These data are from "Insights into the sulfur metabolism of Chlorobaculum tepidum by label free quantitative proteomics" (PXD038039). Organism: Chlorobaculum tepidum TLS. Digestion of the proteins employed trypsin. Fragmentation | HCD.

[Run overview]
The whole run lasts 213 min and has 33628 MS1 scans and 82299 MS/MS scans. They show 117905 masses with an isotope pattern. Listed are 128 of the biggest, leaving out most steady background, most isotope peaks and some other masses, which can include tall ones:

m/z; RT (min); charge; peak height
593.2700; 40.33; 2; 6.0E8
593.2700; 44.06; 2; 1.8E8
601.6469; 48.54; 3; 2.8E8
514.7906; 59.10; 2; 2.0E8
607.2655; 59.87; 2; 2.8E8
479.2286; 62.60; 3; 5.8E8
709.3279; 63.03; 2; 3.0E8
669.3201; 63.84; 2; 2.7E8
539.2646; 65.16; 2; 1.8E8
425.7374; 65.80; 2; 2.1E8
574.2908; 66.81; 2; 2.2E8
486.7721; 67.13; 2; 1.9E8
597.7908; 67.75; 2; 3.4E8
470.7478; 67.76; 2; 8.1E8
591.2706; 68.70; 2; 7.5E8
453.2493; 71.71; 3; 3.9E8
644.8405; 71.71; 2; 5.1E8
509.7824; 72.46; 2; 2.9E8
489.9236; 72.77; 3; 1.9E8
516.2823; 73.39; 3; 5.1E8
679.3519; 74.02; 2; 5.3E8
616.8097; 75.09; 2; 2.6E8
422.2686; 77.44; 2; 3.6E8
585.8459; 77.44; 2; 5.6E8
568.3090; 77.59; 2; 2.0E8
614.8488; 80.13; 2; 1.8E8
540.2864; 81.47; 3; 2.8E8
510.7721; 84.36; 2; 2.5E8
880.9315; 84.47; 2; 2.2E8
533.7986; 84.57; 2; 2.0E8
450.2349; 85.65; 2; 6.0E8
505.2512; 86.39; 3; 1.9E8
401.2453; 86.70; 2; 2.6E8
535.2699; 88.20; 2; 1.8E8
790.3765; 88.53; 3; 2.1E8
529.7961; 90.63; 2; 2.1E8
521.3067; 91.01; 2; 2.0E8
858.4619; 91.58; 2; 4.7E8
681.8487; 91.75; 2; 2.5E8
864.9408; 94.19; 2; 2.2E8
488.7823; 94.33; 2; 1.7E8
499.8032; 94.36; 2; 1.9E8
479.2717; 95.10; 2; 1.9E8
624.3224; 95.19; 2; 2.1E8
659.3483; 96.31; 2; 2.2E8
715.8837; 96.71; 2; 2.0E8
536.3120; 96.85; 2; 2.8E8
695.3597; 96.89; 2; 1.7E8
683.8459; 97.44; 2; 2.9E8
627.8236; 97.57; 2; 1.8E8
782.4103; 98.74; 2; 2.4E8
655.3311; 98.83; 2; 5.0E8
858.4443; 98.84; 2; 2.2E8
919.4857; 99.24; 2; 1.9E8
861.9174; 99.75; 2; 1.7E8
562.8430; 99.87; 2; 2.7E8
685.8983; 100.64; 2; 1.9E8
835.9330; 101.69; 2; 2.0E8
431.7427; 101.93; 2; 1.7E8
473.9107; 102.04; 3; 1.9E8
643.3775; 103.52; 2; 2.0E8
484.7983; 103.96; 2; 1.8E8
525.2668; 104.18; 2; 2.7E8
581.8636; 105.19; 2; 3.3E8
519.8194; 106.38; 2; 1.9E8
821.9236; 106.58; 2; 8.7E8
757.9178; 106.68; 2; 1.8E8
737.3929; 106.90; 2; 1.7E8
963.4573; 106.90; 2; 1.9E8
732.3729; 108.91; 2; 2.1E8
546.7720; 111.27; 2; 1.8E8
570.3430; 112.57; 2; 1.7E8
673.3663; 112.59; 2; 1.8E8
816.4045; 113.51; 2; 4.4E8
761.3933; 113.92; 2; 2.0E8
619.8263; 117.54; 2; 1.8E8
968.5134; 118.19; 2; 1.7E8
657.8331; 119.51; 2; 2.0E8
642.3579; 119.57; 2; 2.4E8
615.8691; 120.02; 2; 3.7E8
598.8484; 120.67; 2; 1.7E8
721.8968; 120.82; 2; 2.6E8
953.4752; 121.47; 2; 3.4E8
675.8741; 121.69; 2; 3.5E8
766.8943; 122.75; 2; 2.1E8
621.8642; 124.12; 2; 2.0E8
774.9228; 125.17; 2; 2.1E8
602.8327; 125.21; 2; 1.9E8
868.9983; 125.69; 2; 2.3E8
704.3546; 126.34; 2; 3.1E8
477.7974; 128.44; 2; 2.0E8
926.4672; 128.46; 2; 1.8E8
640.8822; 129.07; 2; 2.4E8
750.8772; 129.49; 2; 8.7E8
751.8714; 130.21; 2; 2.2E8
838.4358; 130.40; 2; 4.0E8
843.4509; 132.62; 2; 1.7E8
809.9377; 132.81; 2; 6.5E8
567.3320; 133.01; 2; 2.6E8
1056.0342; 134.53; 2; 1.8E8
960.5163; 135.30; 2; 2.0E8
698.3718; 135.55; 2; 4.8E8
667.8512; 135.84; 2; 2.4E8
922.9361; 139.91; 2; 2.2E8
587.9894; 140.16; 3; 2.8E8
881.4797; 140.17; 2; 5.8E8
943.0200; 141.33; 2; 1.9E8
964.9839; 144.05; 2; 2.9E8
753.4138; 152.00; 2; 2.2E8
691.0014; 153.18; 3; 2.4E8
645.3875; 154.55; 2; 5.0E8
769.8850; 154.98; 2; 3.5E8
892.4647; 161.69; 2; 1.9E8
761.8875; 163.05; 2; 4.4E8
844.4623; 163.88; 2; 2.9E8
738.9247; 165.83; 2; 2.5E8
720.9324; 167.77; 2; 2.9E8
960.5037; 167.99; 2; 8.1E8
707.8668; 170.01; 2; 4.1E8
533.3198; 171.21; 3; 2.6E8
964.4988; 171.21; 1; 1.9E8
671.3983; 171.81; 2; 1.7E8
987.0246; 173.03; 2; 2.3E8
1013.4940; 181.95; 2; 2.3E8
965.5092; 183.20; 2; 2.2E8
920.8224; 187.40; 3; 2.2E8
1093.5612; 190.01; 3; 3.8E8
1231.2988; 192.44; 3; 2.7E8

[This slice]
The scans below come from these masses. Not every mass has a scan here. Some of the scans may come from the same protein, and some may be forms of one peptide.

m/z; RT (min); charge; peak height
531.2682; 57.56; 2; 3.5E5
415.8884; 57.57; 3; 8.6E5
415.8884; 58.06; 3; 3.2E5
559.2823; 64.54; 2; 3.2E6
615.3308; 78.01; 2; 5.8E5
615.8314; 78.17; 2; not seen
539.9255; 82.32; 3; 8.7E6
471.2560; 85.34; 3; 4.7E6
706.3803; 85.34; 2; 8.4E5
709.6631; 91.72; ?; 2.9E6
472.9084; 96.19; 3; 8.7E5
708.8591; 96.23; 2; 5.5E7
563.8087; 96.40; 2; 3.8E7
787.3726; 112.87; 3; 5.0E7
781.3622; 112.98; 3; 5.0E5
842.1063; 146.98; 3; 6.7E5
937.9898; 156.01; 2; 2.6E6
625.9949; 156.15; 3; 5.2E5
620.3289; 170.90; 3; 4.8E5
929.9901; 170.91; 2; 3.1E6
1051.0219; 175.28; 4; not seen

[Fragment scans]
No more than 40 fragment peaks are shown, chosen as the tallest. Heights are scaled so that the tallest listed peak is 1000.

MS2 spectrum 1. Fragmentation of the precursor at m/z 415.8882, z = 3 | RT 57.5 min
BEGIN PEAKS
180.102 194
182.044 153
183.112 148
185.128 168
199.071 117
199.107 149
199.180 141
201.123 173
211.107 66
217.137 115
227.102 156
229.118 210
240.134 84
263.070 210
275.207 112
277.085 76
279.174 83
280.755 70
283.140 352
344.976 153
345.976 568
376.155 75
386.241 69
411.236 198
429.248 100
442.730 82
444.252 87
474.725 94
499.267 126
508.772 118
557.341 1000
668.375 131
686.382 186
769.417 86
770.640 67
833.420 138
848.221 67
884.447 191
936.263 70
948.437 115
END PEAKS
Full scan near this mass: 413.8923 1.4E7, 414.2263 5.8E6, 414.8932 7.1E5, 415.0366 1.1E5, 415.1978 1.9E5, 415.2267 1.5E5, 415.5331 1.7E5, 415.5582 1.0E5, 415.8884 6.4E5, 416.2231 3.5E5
Fragment annotation: y2 +KK 275.21, y5 +PGQ 557.34, y5(2+) 279.17, y6 +E 686.38, y7 +M[Oxidation] 833.42, y8 +D 948.44, y8(2+) 474.73, b2 +AL 185.13, y3-NH3 386.24, y6-H2O 668.38, y7-CH4SO 769.42, y8-CH4SO 884.45, y8-CH4SO(2+) 442.73, int PGQ 283.14, int LDM[Oxidation] 376.16, int PGQK 411.24
Hits:
1. ALLDM[Oxidation]EPGQKK: 99%
Source protein: Peptidyl-prolyl cis-trans isomerase (CT1896, Q8KB93)

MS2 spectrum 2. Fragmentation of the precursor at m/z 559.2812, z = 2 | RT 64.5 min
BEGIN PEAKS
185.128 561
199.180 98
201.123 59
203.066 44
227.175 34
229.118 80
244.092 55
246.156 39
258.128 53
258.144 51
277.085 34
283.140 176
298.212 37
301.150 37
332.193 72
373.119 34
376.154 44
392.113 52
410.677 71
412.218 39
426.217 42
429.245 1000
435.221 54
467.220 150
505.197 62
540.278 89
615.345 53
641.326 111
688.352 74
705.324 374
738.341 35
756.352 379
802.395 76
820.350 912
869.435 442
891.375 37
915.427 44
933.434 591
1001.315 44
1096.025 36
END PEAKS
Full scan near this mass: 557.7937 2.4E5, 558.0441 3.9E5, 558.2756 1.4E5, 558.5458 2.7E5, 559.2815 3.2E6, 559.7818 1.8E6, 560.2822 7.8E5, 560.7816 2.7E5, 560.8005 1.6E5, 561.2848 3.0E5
Against scan 1, this peptide measures about 128.09 Da lighter. The peaks in common include that scan's b2. Shifted by that mass, divided by the ion's charge: scan 1's y5 to 429.25 (y4 here), y7 to 705.32 (y6 here), y8 to 820.35 (y7 here), y8(2+) to 410.68 (y7(2+) here).
Fragment annotation: y3 +GQK 332.19, y4 +P 429.25, y6 +M[Oxidation]E 705.32, y7 +D 820.35, y7(2+) 410.68, y8 +L 933.43, y8(2+) 467.22, b2 +AL 185.13, b3 +L 298.21, y2-NH3 258.14, y4-NH3 412.22, y5-H2O 540.28, y6-CH4SO 641.33, y7-CH4SO 756.35, y8-CH4SO 869.44, y8-H2O 915.43, y8-CH4SO(2+) 435.22, int LL-CO 199.18, int LD-CO 201.12, int LL 227.18, int LD 229.12, int M[Oxidation]E 277.09, int PGQ 283.14, int LDM[Oxidation] 376.15, int DM[Oxidation]E 392.11, int LDM[Oxidation]E 505.20
Hits:
1. ALLDM[Oxidation]EPGQK: 99%
Source protein: Peptidyl-prolyl cis-trans isomerase (CT1896, Q8KB93)

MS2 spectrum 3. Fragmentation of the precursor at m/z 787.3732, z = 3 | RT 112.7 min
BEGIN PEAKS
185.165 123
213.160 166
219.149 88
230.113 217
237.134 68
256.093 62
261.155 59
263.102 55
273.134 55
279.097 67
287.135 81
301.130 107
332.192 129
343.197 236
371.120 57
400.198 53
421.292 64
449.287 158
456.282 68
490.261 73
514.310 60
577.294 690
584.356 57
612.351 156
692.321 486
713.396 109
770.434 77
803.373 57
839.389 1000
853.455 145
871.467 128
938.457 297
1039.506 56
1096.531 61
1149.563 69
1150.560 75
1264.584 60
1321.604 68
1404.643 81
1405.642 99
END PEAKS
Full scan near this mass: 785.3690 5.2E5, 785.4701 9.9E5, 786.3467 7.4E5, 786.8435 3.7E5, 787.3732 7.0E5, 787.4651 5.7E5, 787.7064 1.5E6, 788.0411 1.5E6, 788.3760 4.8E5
Fragment annotation: y4 490.26, y5 +S 577.29, y6 +D 692.32, y7 +F 839.39, y8 +V 938.46, y9 +T 1039.51, y10 +G 1096.53, b2 +VL 213.16, b4 +VH 449.29, b5 +Y 612.35, b6 +T 713.40, b8 +GT 871.47, b10 +YD 1149.56, b11 +D 1264.58, b12 +G 1321.60, y2-NH3 287.14, b8-H2O 853.46, b13-H2O 1404.64, a2 185.17, a4 421.29, a5 584.36, int VH 237.13, int FD 263.10, int HY-CO 273.13, int YD 279.10, int HY 301.13, int VHY 400.20, b10 iso1 1150.56, b13-H2O iso1 1405.64
Hits:
1. VLVHYTGTYDDGTVFDSSVER: 99%
Source protein: Peptidyl-prolyl cis-trans isomerase (CT1896, Q8KB93)

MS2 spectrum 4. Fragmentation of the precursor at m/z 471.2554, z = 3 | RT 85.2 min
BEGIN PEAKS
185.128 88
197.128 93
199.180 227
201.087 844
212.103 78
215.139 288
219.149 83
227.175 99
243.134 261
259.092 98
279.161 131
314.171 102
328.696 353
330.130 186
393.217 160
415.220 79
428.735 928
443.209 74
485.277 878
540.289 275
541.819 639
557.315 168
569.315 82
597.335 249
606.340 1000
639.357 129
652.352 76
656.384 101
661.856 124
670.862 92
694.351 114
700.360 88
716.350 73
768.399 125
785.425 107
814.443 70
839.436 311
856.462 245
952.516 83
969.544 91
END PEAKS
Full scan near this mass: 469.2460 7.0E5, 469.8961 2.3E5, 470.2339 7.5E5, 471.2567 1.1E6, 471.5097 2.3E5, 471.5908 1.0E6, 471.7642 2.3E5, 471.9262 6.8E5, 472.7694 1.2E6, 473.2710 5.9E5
Fragment annotation: y4 557.32, y4(2+) 279.16, y5 +V 656.38, y5(2+) 328.70, y6 +E 785.43, y6(2+) 393.22, y7 +A 856.46, y7(2+) 428.74, y8 +I 969.54, y8(2+) 485.28, y9(2+) +L 541.82, y10(2+) +E 606.34, y11(2+) +E 670.86, b2 +AE 201.09, b3 +E 330.13, b4 +L 443.21, y4-NH3 540.29, y5-NH3 639.36, y6-NH3 768.40, y7-NH3 839.44, y10-H2O(2+) 597.34, y11-H2O(2+) 661.86, a4 415.22, int IA 185.13, int VP 197.13, int LI-CO 199.18, int EL-CO 215.14, int LI 227.18, int EL 243.13, int EE 259.09, int IAE 314.17
Hits:
1. AEELIAEVPRER: 99%
Source protein: Peptidyl-prolyl cis-trans isomerase (CT1896, Q8KB93)

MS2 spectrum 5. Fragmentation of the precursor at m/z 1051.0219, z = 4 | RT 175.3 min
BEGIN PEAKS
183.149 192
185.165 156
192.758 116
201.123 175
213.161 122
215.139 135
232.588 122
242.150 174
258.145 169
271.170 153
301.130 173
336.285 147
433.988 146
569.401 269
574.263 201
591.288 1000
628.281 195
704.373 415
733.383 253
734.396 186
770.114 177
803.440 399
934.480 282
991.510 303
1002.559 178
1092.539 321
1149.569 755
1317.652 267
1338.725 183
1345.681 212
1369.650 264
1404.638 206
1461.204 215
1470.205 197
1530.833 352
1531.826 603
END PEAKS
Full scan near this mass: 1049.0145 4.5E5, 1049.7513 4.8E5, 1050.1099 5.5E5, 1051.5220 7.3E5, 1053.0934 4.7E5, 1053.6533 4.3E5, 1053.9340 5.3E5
Fragment annotation: y5 591.29, y6 +I 704.37, y7 +V 803.44, y8 +M 934.48, y9 +G 991.51, b2 +VL 213.16, b25(2+) 1369.65, y5-NH3 574.26, y13-H2O 1345.68, b13-H2O 1404.64, b27-NH3(2+) 1461.20, a2 185.17, int TV 201.12, int TI 215.14, int GTV 258.15, int HY 301.13
Hits:
1. VLVHYTGTYDDGTVFDSSVERGPLEVTIGTGMVIPGFDR via the M+1 peak: 60%
Source protein: Peptidyl-prolyl cis-trans isomerase (CT1896, Q8KB93), if the peptide is right

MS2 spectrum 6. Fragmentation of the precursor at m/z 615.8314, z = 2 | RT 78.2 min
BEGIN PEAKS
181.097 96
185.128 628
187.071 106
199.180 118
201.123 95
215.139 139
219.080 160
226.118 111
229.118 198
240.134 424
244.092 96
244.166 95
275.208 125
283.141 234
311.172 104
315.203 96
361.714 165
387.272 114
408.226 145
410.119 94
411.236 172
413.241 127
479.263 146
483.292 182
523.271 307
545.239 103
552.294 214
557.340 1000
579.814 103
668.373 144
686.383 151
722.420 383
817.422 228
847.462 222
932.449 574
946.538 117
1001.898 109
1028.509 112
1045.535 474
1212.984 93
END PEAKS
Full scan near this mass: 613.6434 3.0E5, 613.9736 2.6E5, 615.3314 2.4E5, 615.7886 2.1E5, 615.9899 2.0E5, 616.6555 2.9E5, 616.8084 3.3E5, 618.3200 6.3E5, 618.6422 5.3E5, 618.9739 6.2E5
Fragment annotation: y2 +KK 275.21, y5 +PGQ 557.34, y6 +E 686.38, y7 +M 817.42, y8 +D 932.45, y9 +L 1045.54, y9(2+) 523.27, y10(2+) +L 579.81, b2 +AL 185.13, b4 +LD 413.24, y6-H2O 668.37, y9-NH3 1028.51, int LD-CO 201.12, int LD 229.12, int PGQ 283.14, int PGQK 411.24
Hits:
1. ALLDMEPGQKK via the M+1 peak: 99%
Source protein: Peptidyl-prolyl cis-trans isomerase (CT1896, Q8KB93)

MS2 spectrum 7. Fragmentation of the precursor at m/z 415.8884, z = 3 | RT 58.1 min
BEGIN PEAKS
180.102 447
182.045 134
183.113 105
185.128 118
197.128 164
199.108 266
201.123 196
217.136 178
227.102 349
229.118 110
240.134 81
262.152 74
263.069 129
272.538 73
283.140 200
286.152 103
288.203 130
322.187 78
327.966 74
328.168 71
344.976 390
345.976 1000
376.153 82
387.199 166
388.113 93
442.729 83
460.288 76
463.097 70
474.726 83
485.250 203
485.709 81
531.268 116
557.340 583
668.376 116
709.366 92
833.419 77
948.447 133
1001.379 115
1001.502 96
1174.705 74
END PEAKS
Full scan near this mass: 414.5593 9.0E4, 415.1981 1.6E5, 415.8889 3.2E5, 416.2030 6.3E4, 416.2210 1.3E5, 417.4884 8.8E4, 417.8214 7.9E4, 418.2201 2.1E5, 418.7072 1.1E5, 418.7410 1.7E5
The same precursor as scan 1. Shared peaks include scan 1's b2, y5, y7, y8 and y8(2+).
Fragment annotation: y4 460.29, y5 +P 557.34, y7 +M[Oxidation]E 833.42, y8 +D 948.45, y8(2+) 474.73, y9(2+) +L 531.27, b2 +AL 185.13, y6-H2O 668.38, y8-CH4SO(2+) 442.73
Hits:
1. ALLDM[Oxidation]EPGQKK: 99%
Source protein: Peptidyl-prolyl cis-trans isomerase (CT1896, Q8KB93)

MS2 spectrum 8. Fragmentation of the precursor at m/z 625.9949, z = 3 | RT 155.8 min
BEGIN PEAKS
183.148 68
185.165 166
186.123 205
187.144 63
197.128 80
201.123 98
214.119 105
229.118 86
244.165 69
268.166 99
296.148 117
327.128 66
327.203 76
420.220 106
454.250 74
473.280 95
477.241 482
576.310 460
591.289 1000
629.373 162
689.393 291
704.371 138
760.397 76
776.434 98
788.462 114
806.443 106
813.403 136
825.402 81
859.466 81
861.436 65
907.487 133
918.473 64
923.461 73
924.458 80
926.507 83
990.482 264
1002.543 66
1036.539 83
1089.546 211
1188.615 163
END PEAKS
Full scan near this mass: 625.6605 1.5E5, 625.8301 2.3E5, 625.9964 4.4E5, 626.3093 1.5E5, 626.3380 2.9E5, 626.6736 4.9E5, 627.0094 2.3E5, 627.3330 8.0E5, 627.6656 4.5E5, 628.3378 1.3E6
Fragment annotation: y5 591.29, y5(2+) 296.15, y6 +I 704.37, b3 +GPL 268.17, y9-NH3 990.48, b10-H2O 907.49
Hits:
1. GPLEVTIGTGM[Oxidation]VIPGFDR via the M+1 peak: 60%
Source protein: Peptidyl-prolyl cis-trans isomerase (CT1896, Q8KB93), if the peptide is right

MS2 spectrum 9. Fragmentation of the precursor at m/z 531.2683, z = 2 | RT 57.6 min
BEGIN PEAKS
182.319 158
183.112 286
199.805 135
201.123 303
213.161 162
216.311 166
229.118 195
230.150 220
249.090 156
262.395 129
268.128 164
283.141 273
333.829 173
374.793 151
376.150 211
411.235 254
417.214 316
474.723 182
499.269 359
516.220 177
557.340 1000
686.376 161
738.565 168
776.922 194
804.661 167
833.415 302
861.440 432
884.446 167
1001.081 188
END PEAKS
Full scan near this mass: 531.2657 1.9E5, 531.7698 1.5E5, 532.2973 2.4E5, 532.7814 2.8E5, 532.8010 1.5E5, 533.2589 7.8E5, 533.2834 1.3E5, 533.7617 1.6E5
Compared with scan 1, the neutral mass is about 184.12 Da lighter. The two peak together, so the shorter may have broken off the longer in the ion source. Shared peaks include scan 1's y5, y6, y7 and y8(2+).
Fragment annotation: y5 557.34, y6 +E 686.38, y7 +M[Oxidation] 833.42, y7(2+) 417.21, y8(2+) +D 474.72, b2 +LD 229.12, b3 +M[Oxidation] 376.15, y8-CH4SO 884.45, a2 201.12, precursor-CH4SO(2+) 499.27, int PGQ 283.14, int PGQK 411.24
Hits:
1. LDM[Oxidation]EPGQKK: 99%
Source protein: Peptidyl-prolyl cis-trans isomerase (CT1896, Q8KB93)

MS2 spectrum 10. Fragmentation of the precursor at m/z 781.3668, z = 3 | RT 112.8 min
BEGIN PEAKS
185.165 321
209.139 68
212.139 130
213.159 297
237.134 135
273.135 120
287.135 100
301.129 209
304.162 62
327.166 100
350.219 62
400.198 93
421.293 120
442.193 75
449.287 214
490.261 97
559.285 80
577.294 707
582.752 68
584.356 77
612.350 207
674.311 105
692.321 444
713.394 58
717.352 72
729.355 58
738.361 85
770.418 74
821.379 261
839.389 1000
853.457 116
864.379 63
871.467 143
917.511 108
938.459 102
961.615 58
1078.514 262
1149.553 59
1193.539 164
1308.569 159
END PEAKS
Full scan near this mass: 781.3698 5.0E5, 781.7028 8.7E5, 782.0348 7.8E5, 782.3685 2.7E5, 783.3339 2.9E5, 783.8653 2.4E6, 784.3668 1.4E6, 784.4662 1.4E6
Against scan 3, this peptide measures about 18.02 Da lighter. Recurring here: that scan's b6, b8, b10, y4, y5, y6, y7 and y8. Moved by the same mass: scan 3's y10 to 1078.51.
Fragment annotation: y2 +ER 304.16, y4 +SV 490.26, y5 +S 577.29, y6 +D 692.32, y7 +F 839.39, y8 +V 938.46, y10 +GT[Dehydrated] 1078.51, y11 +D 1193.54, y12 +D 1308.57, b2 +VL 213.16, b4 +VH 449.29, b5 +Y 612.35, b6 +T 713.39, b7 +G 770.42, b8 +T 871.47, b10 +YD 1149.55, y2-NH3 287.14, y5-H2O 559.29, y6-H2O 674.31, y7-H2O 821.38, b8-H2O 853.46, a2 185.17, a4 421.29, a5 584.36, int VH-CO 209.14, int VH 237.13, int HY-CO 273.14, int HY 301.13, int LVH 350.22, int VHY 400.20
Hits:
1. VLVHYTGTYDDGT[Dehydrated]VFDSSVER: 80%
2. VLVHYTGTYDD[Dehydrated]GTVFDSSVER: 5%
Same sequence; the site is what is uncertain.
Source protein: Peptidyl-prolyl cis-trans isomerase (CT1896, Q8KB93)

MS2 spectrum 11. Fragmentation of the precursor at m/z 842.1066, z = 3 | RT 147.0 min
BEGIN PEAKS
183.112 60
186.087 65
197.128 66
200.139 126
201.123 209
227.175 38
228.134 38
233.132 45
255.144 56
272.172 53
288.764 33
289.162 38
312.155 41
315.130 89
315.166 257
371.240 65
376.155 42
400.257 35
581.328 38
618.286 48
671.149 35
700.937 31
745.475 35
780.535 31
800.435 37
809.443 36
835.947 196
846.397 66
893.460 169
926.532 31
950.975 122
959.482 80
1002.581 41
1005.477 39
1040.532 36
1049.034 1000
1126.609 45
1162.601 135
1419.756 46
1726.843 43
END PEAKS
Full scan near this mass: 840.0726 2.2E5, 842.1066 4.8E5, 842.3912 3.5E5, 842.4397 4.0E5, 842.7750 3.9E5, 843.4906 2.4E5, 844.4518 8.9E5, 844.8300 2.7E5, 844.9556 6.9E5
Fragment annotation: y2 +PR 272.17, y3 +V 371.24, y8 926.53, y10 +AE 1126.61, y14(2+) 800.44, y15(2+) +A 835.95, y16(2+) +D 893.46, y17(2+) +D 950.98, y19(2+) +PV 1049.03, y21(2+) +NI 1162.60, b2 +TV 201.12, b3 +N 315.17, y2-NH3 255.14, y13-NH3 1419.76, b2-H2O 183.11, int PV 197.13, int NI-CO 200.14, int LI 227.18, int NI 228.13, int PVD 312.16
Hits:
1. TVNIPVDDAYGPRAEELIAEVPR: 99%
Source protein: Peptidyl-prolyl cis-trans isomerase (CT1896, Q8KB93)

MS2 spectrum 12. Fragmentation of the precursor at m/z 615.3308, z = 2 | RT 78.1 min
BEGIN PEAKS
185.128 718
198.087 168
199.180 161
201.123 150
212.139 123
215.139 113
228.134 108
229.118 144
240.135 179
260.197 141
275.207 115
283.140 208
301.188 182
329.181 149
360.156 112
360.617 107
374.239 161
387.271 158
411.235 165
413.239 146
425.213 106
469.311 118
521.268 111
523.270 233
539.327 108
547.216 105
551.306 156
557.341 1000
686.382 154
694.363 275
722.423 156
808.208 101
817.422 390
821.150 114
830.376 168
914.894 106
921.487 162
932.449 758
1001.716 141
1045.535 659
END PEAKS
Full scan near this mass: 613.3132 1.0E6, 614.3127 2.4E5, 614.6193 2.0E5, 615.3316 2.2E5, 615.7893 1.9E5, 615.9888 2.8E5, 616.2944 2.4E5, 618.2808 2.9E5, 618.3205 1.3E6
Against scan 1, this peptide measures about 16.00 Da lighter. The peaks in common include scan 1's b2, y2, y5 and y6. Moved by the same mass: that scan's y7 to 817.42, y8 to 932.45.
Fragment annotation: y2 +KK 275.21, y5 +PGQ 557.34, y6 +E 686.38, y7 +M 817.42, y8 +D 932.45, y9 +L 1045.54, y9(2+) 523.27, b2 +AL 185.13, b4 +LD 413.24, int LD-CO 201.12, int LD 229.12, int PGQ 283.14, int LDM 360.16, int PGQK 411.24
Hits:
1. ALLDMEPGQKK: 99%
Source protein: Peptidyl-prolyl cis-trans isomerase (CT1896, Q8KB93)

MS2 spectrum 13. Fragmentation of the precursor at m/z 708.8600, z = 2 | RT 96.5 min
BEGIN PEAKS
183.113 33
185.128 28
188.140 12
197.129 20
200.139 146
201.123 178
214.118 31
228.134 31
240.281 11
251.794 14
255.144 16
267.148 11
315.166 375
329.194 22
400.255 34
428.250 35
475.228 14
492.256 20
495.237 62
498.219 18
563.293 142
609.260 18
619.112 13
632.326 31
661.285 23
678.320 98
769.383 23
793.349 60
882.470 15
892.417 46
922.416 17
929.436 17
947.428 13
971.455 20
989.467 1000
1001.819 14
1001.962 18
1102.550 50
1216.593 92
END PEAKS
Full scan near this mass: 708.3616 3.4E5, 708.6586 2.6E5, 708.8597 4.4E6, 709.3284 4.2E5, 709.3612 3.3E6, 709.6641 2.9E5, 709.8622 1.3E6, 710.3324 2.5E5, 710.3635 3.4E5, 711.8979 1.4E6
Relative to scan 11, this peptide measures about 1107.59 Da lighter. Shared peaks include scan 11's b2 and b3. Moved by the same mass, divided by the ion's charge: scan 11's y19(2+) to 495.24 (y9(2+) here).
Fragment annotation: y3 +GPR 329.19, y4 +Y 492.26, y5 +A 563.29, y6 +D 678.32, y7 +D 793.35, y8 +V 892.42, y9 +P 989.47, y9(2+) 495.24, y10 +I 1102.55, y11 +N 1216.59, b2 +TV 201.12, b3 +N 315.17, b4 +I 428.25, y2-NH3 255.14, y4-NH3 475.23, y9-H2O 971.46, b2-H2O 183.11, a4 400.26, int PV 197.13, int NI-CO 200.14, int VN 214.12, int NI 228.13, int PVDDA 498.22, int PVDDAY 661.29
Hits:
1. TVNIPVDDAYGPR: 99%
Source protein: Peptidyl-prolyl cis-trans isomerase (CT1896, Q8KB93)

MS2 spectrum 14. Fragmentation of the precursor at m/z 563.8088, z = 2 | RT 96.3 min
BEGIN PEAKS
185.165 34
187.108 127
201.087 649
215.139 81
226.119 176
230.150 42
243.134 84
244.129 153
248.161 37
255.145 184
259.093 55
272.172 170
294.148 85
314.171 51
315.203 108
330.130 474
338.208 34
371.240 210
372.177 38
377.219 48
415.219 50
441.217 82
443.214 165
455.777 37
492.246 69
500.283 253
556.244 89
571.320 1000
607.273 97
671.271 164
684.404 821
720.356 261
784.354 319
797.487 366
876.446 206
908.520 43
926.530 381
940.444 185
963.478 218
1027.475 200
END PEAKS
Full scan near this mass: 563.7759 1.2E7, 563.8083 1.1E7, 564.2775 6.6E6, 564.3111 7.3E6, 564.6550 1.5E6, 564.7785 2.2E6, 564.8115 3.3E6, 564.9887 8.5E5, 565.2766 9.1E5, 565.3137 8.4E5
Relative to scan 4, this peptide measures about 285.14 Da lighter. Recurring here: scan 4's b2, b3 and b4. Moved by the same mass: that scan's y4 to 272.17 (y2 here), y5 to 371.24 (y3 here), y6 to 500.28 (y4 here), y7 to 571.32 (y5 here), y8 to 684.40 (y6 here).
Fragment annotation: y2 +PR 272.17, y3 +V 371.24, y4 +E 500.28, y5 +A 571.32, y6 +I 684.40, y7 +L 797.49, y8 +E 926.53, b2 +AE 201.09, b3 +E 330.13, b4 +L 443.21, y2-NH3 255.15, y8-H2O 908.52, a4 415.22, int EL-CO 215.14, int EL 243.13, int EE 259.09, int IAE 314.17, int EEL 372.18
Hits:
1. AEELIAEVPR: 99%
Source protein: Peptidyl-prolyl cis-trans isomerase (CT1896, Q8KB93)
Likely interfering peptide: VSGVLDDFM[Oxidation]K, charge 2, m/z 563.78; its peaks: b2 187.11, b3 244.13, y2 294.15, y3 441.22, y4 556.24, y5 671.27, y6 784.35, y8 940.44, y9 1027.48

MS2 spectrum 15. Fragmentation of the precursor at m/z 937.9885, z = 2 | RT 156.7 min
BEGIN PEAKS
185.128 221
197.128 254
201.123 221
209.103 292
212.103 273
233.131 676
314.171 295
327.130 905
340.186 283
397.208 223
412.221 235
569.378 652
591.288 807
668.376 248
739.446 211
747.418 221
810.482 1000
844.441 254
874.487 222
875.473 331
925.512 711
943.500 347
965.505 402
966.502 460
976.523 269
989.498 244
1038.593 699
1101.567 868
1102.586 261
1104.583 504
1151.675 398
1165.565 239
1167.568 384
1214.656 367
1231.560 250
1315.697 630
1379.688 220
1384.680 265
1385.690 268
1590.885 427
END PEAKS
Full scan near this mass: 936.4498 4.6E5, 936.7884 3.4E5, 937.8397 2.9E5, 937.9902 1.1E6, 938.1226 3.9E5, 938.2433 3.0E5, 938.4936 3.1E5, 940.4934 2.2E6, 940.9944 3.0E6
Fragment annotation: y5 591.29, y11 1165.57, y13 +TI 1379.69, b4 397.21, y9-CH4SO 943.50, y11-CH4SO 1101.57, y12-CH4SO 1214.66, y13-CH4SO 1315.70
Hits:
1. GPLEVTIGTGM[Oxidation]VIPGFDR: 90%
Source protein: Peptidyl-prolyl cis-trans isomerase (CT1896, Q8KB93)
Likely interfering peptide: TRPELAM[Oxidation]VDSDKGITNLHVPNDIIIDASM[Oxidation]PVVVR, charge 4, m/z 937.74; its peaks: y5 569.38, b6 668.38, y10 1102.59, b11 1231.56

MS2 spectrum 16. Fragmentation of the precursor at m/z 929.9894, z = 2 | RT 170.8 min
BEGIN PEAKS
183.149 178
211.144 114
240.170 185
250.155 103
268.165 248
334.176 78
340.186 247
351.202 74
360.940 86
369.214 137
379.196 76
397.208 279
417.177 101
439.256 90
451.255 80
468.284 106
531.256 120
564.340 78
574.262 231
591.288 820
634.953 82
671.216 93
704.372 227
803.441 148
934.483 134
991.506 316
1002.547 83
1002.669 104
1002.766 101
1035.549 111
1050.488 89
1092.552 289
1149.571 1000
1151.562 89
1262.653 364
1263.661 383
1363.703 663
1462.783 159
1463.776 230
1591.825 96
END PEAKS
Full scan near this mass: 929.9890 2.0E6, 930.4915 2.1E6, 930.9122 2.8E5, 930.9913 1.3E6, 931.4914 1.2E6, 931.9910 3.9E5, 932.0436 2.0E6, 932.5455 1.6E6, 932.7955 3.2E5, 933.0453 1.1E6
Relative to scan 15, the neutral mass is about 16.00 Da lighter. Recurring here: that scan's b4 and y5. Moved by the same mass: that scan's y11 to 1149.57, y13 to 1363.70.
Fragment annotation: y5 591.29, y6 +I 704.37, y7 +V 803.44, y8 +M 934.48, y9 +G 991.51, y10 +T 1092.55, y11 +G 1149.57, y12 +I 1262.65, y13 +T 1363.70, y14 +V 1462.78, y15 +E 1591.83, b3 +GPL 268.17, b4 +E 397.21, y5-NH3 574.26, b3-H2O 250.16, b4-H2O 379.20, a3 240.17, a4 369.21, int PL-CO 183.15, int PL 211.14, int PLE 340.19, int PGFD 417.18, int PLEV 439.26, y12 iso1 1263.66, y14 iso1 1463.78
Hits:
1. GPLEVTIGTGMVIPGFDR: 99%
Source protein: Peptidyl-prolyl cis-trans isomerase (CT1896, Q8KB93)

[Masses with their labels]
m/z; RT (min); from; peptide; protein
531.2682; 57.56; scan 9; LDM[Oxidation]EPGQKK; Peptidyl-prolyl cis-trans isomerase (Q8KB93)
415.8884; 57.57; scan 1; ALLDM[Oxidation]EPGQKK; Peptidyl-prolyl cis-trans isomerase (Q8KB93)
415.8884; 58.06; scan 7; ALLDM[Oxidation]EPGQKK; Peptidyl-prolyl cis-trans isomerase (Q8KB93)
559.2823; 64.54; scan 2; ALLDM[Oxidation]EPGQK; Peptidyl-prolyl cis-trans isomerase (Q8KB93)
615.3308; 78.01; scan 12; ALLDMEPGQKK; Peptidyl-prolyl cis-trans isomerase (Q8KB93)
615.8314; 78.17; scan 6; ALLDMEPGQKK via the M+1 peak; Peptidyl-prolyl cis-trans isomerase (Q8KB93)
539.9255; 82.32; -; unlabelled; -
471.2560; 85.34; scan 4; AEELIAEVPRER; Peptidyl-prolyl cis-trans isomerase (Q8KB93)
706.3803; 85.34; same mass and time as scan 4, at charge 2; AEELIAEVPRER; Peptidyl-prolyl cis-trans isomerase (Q8KB93)
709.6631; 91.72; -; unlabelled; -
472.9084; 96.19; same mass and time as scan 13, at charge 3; TVNIPVDDAYGPR; Peptidyl-prolyl cis-trans isomerase (Q8KB93)
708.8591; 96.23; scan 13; TVNIPVDDAYGPR; Peptidyl-prolyl cis-trans isomerase (Q8KB93)
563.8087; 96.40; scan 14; AEELIAEVPR; Peptidyl-prolyl cis-trans isomerase (Q8KB93)
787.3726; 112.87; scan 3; VLVHYTGTYDDGTVFDSSVER; Peptidyl-prolyl cis-trans isomerase (Q8KB93)
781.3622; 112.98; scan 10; VLVHYTGTYDDGT[Dehydrated]VFDSSVER (site uncertain); Peptidyl-prolyl cis-trans isomerase (Q8KB93)
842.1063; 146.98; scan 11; TVNIPVDDAYGPRAEELIAEVPR; Peptidyl-prolyl cis-trans isomerase (Q8KB93)
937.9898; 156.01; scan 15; GPLEVTIGTGM[Oxidation]VIPGFDR; Peptidyl-prolyl cis-trans isomerase (Q8KB93)
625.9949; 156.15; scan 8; GPLEVTIGTGM[Oxidation]VIPGFDR via the M+1 peak (uncertain); Peptidyl-prolyl cis-trans isomerase (Q8KB93), if the peptide is right
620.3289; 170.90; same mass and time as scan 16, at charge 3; GPLEVTIGTGMVIPGFDR; Peptidyl-prolyl cis-trans isomerase (Q8KB93)
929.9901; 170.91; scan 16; GPLEVTIGTGMVIPGFDR; Peptidyl-prolyl cis-trans isomerase (Q8KB93)
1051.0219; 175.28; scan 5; VLVHYTGTYDDGTVFDSSVERGPLEVTIGTGMVIPGFDR via the M+1 peak (uncertain); Peptidyl-prolyl cis-trans isomerase (Q8KB93), if the peptide is right

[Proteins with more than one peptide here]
- Scans 1, 2, 3, 4, 6, 7, 9, 10, 11, 12, 13, 14, 15 and 16: 9 peptides of Peptidyl-prolyl cis-trans isomerase (CT1896, Q8KB93). These scans cover residues 10-84 of its 142 residues. Scans 5 and 8 may belong here too.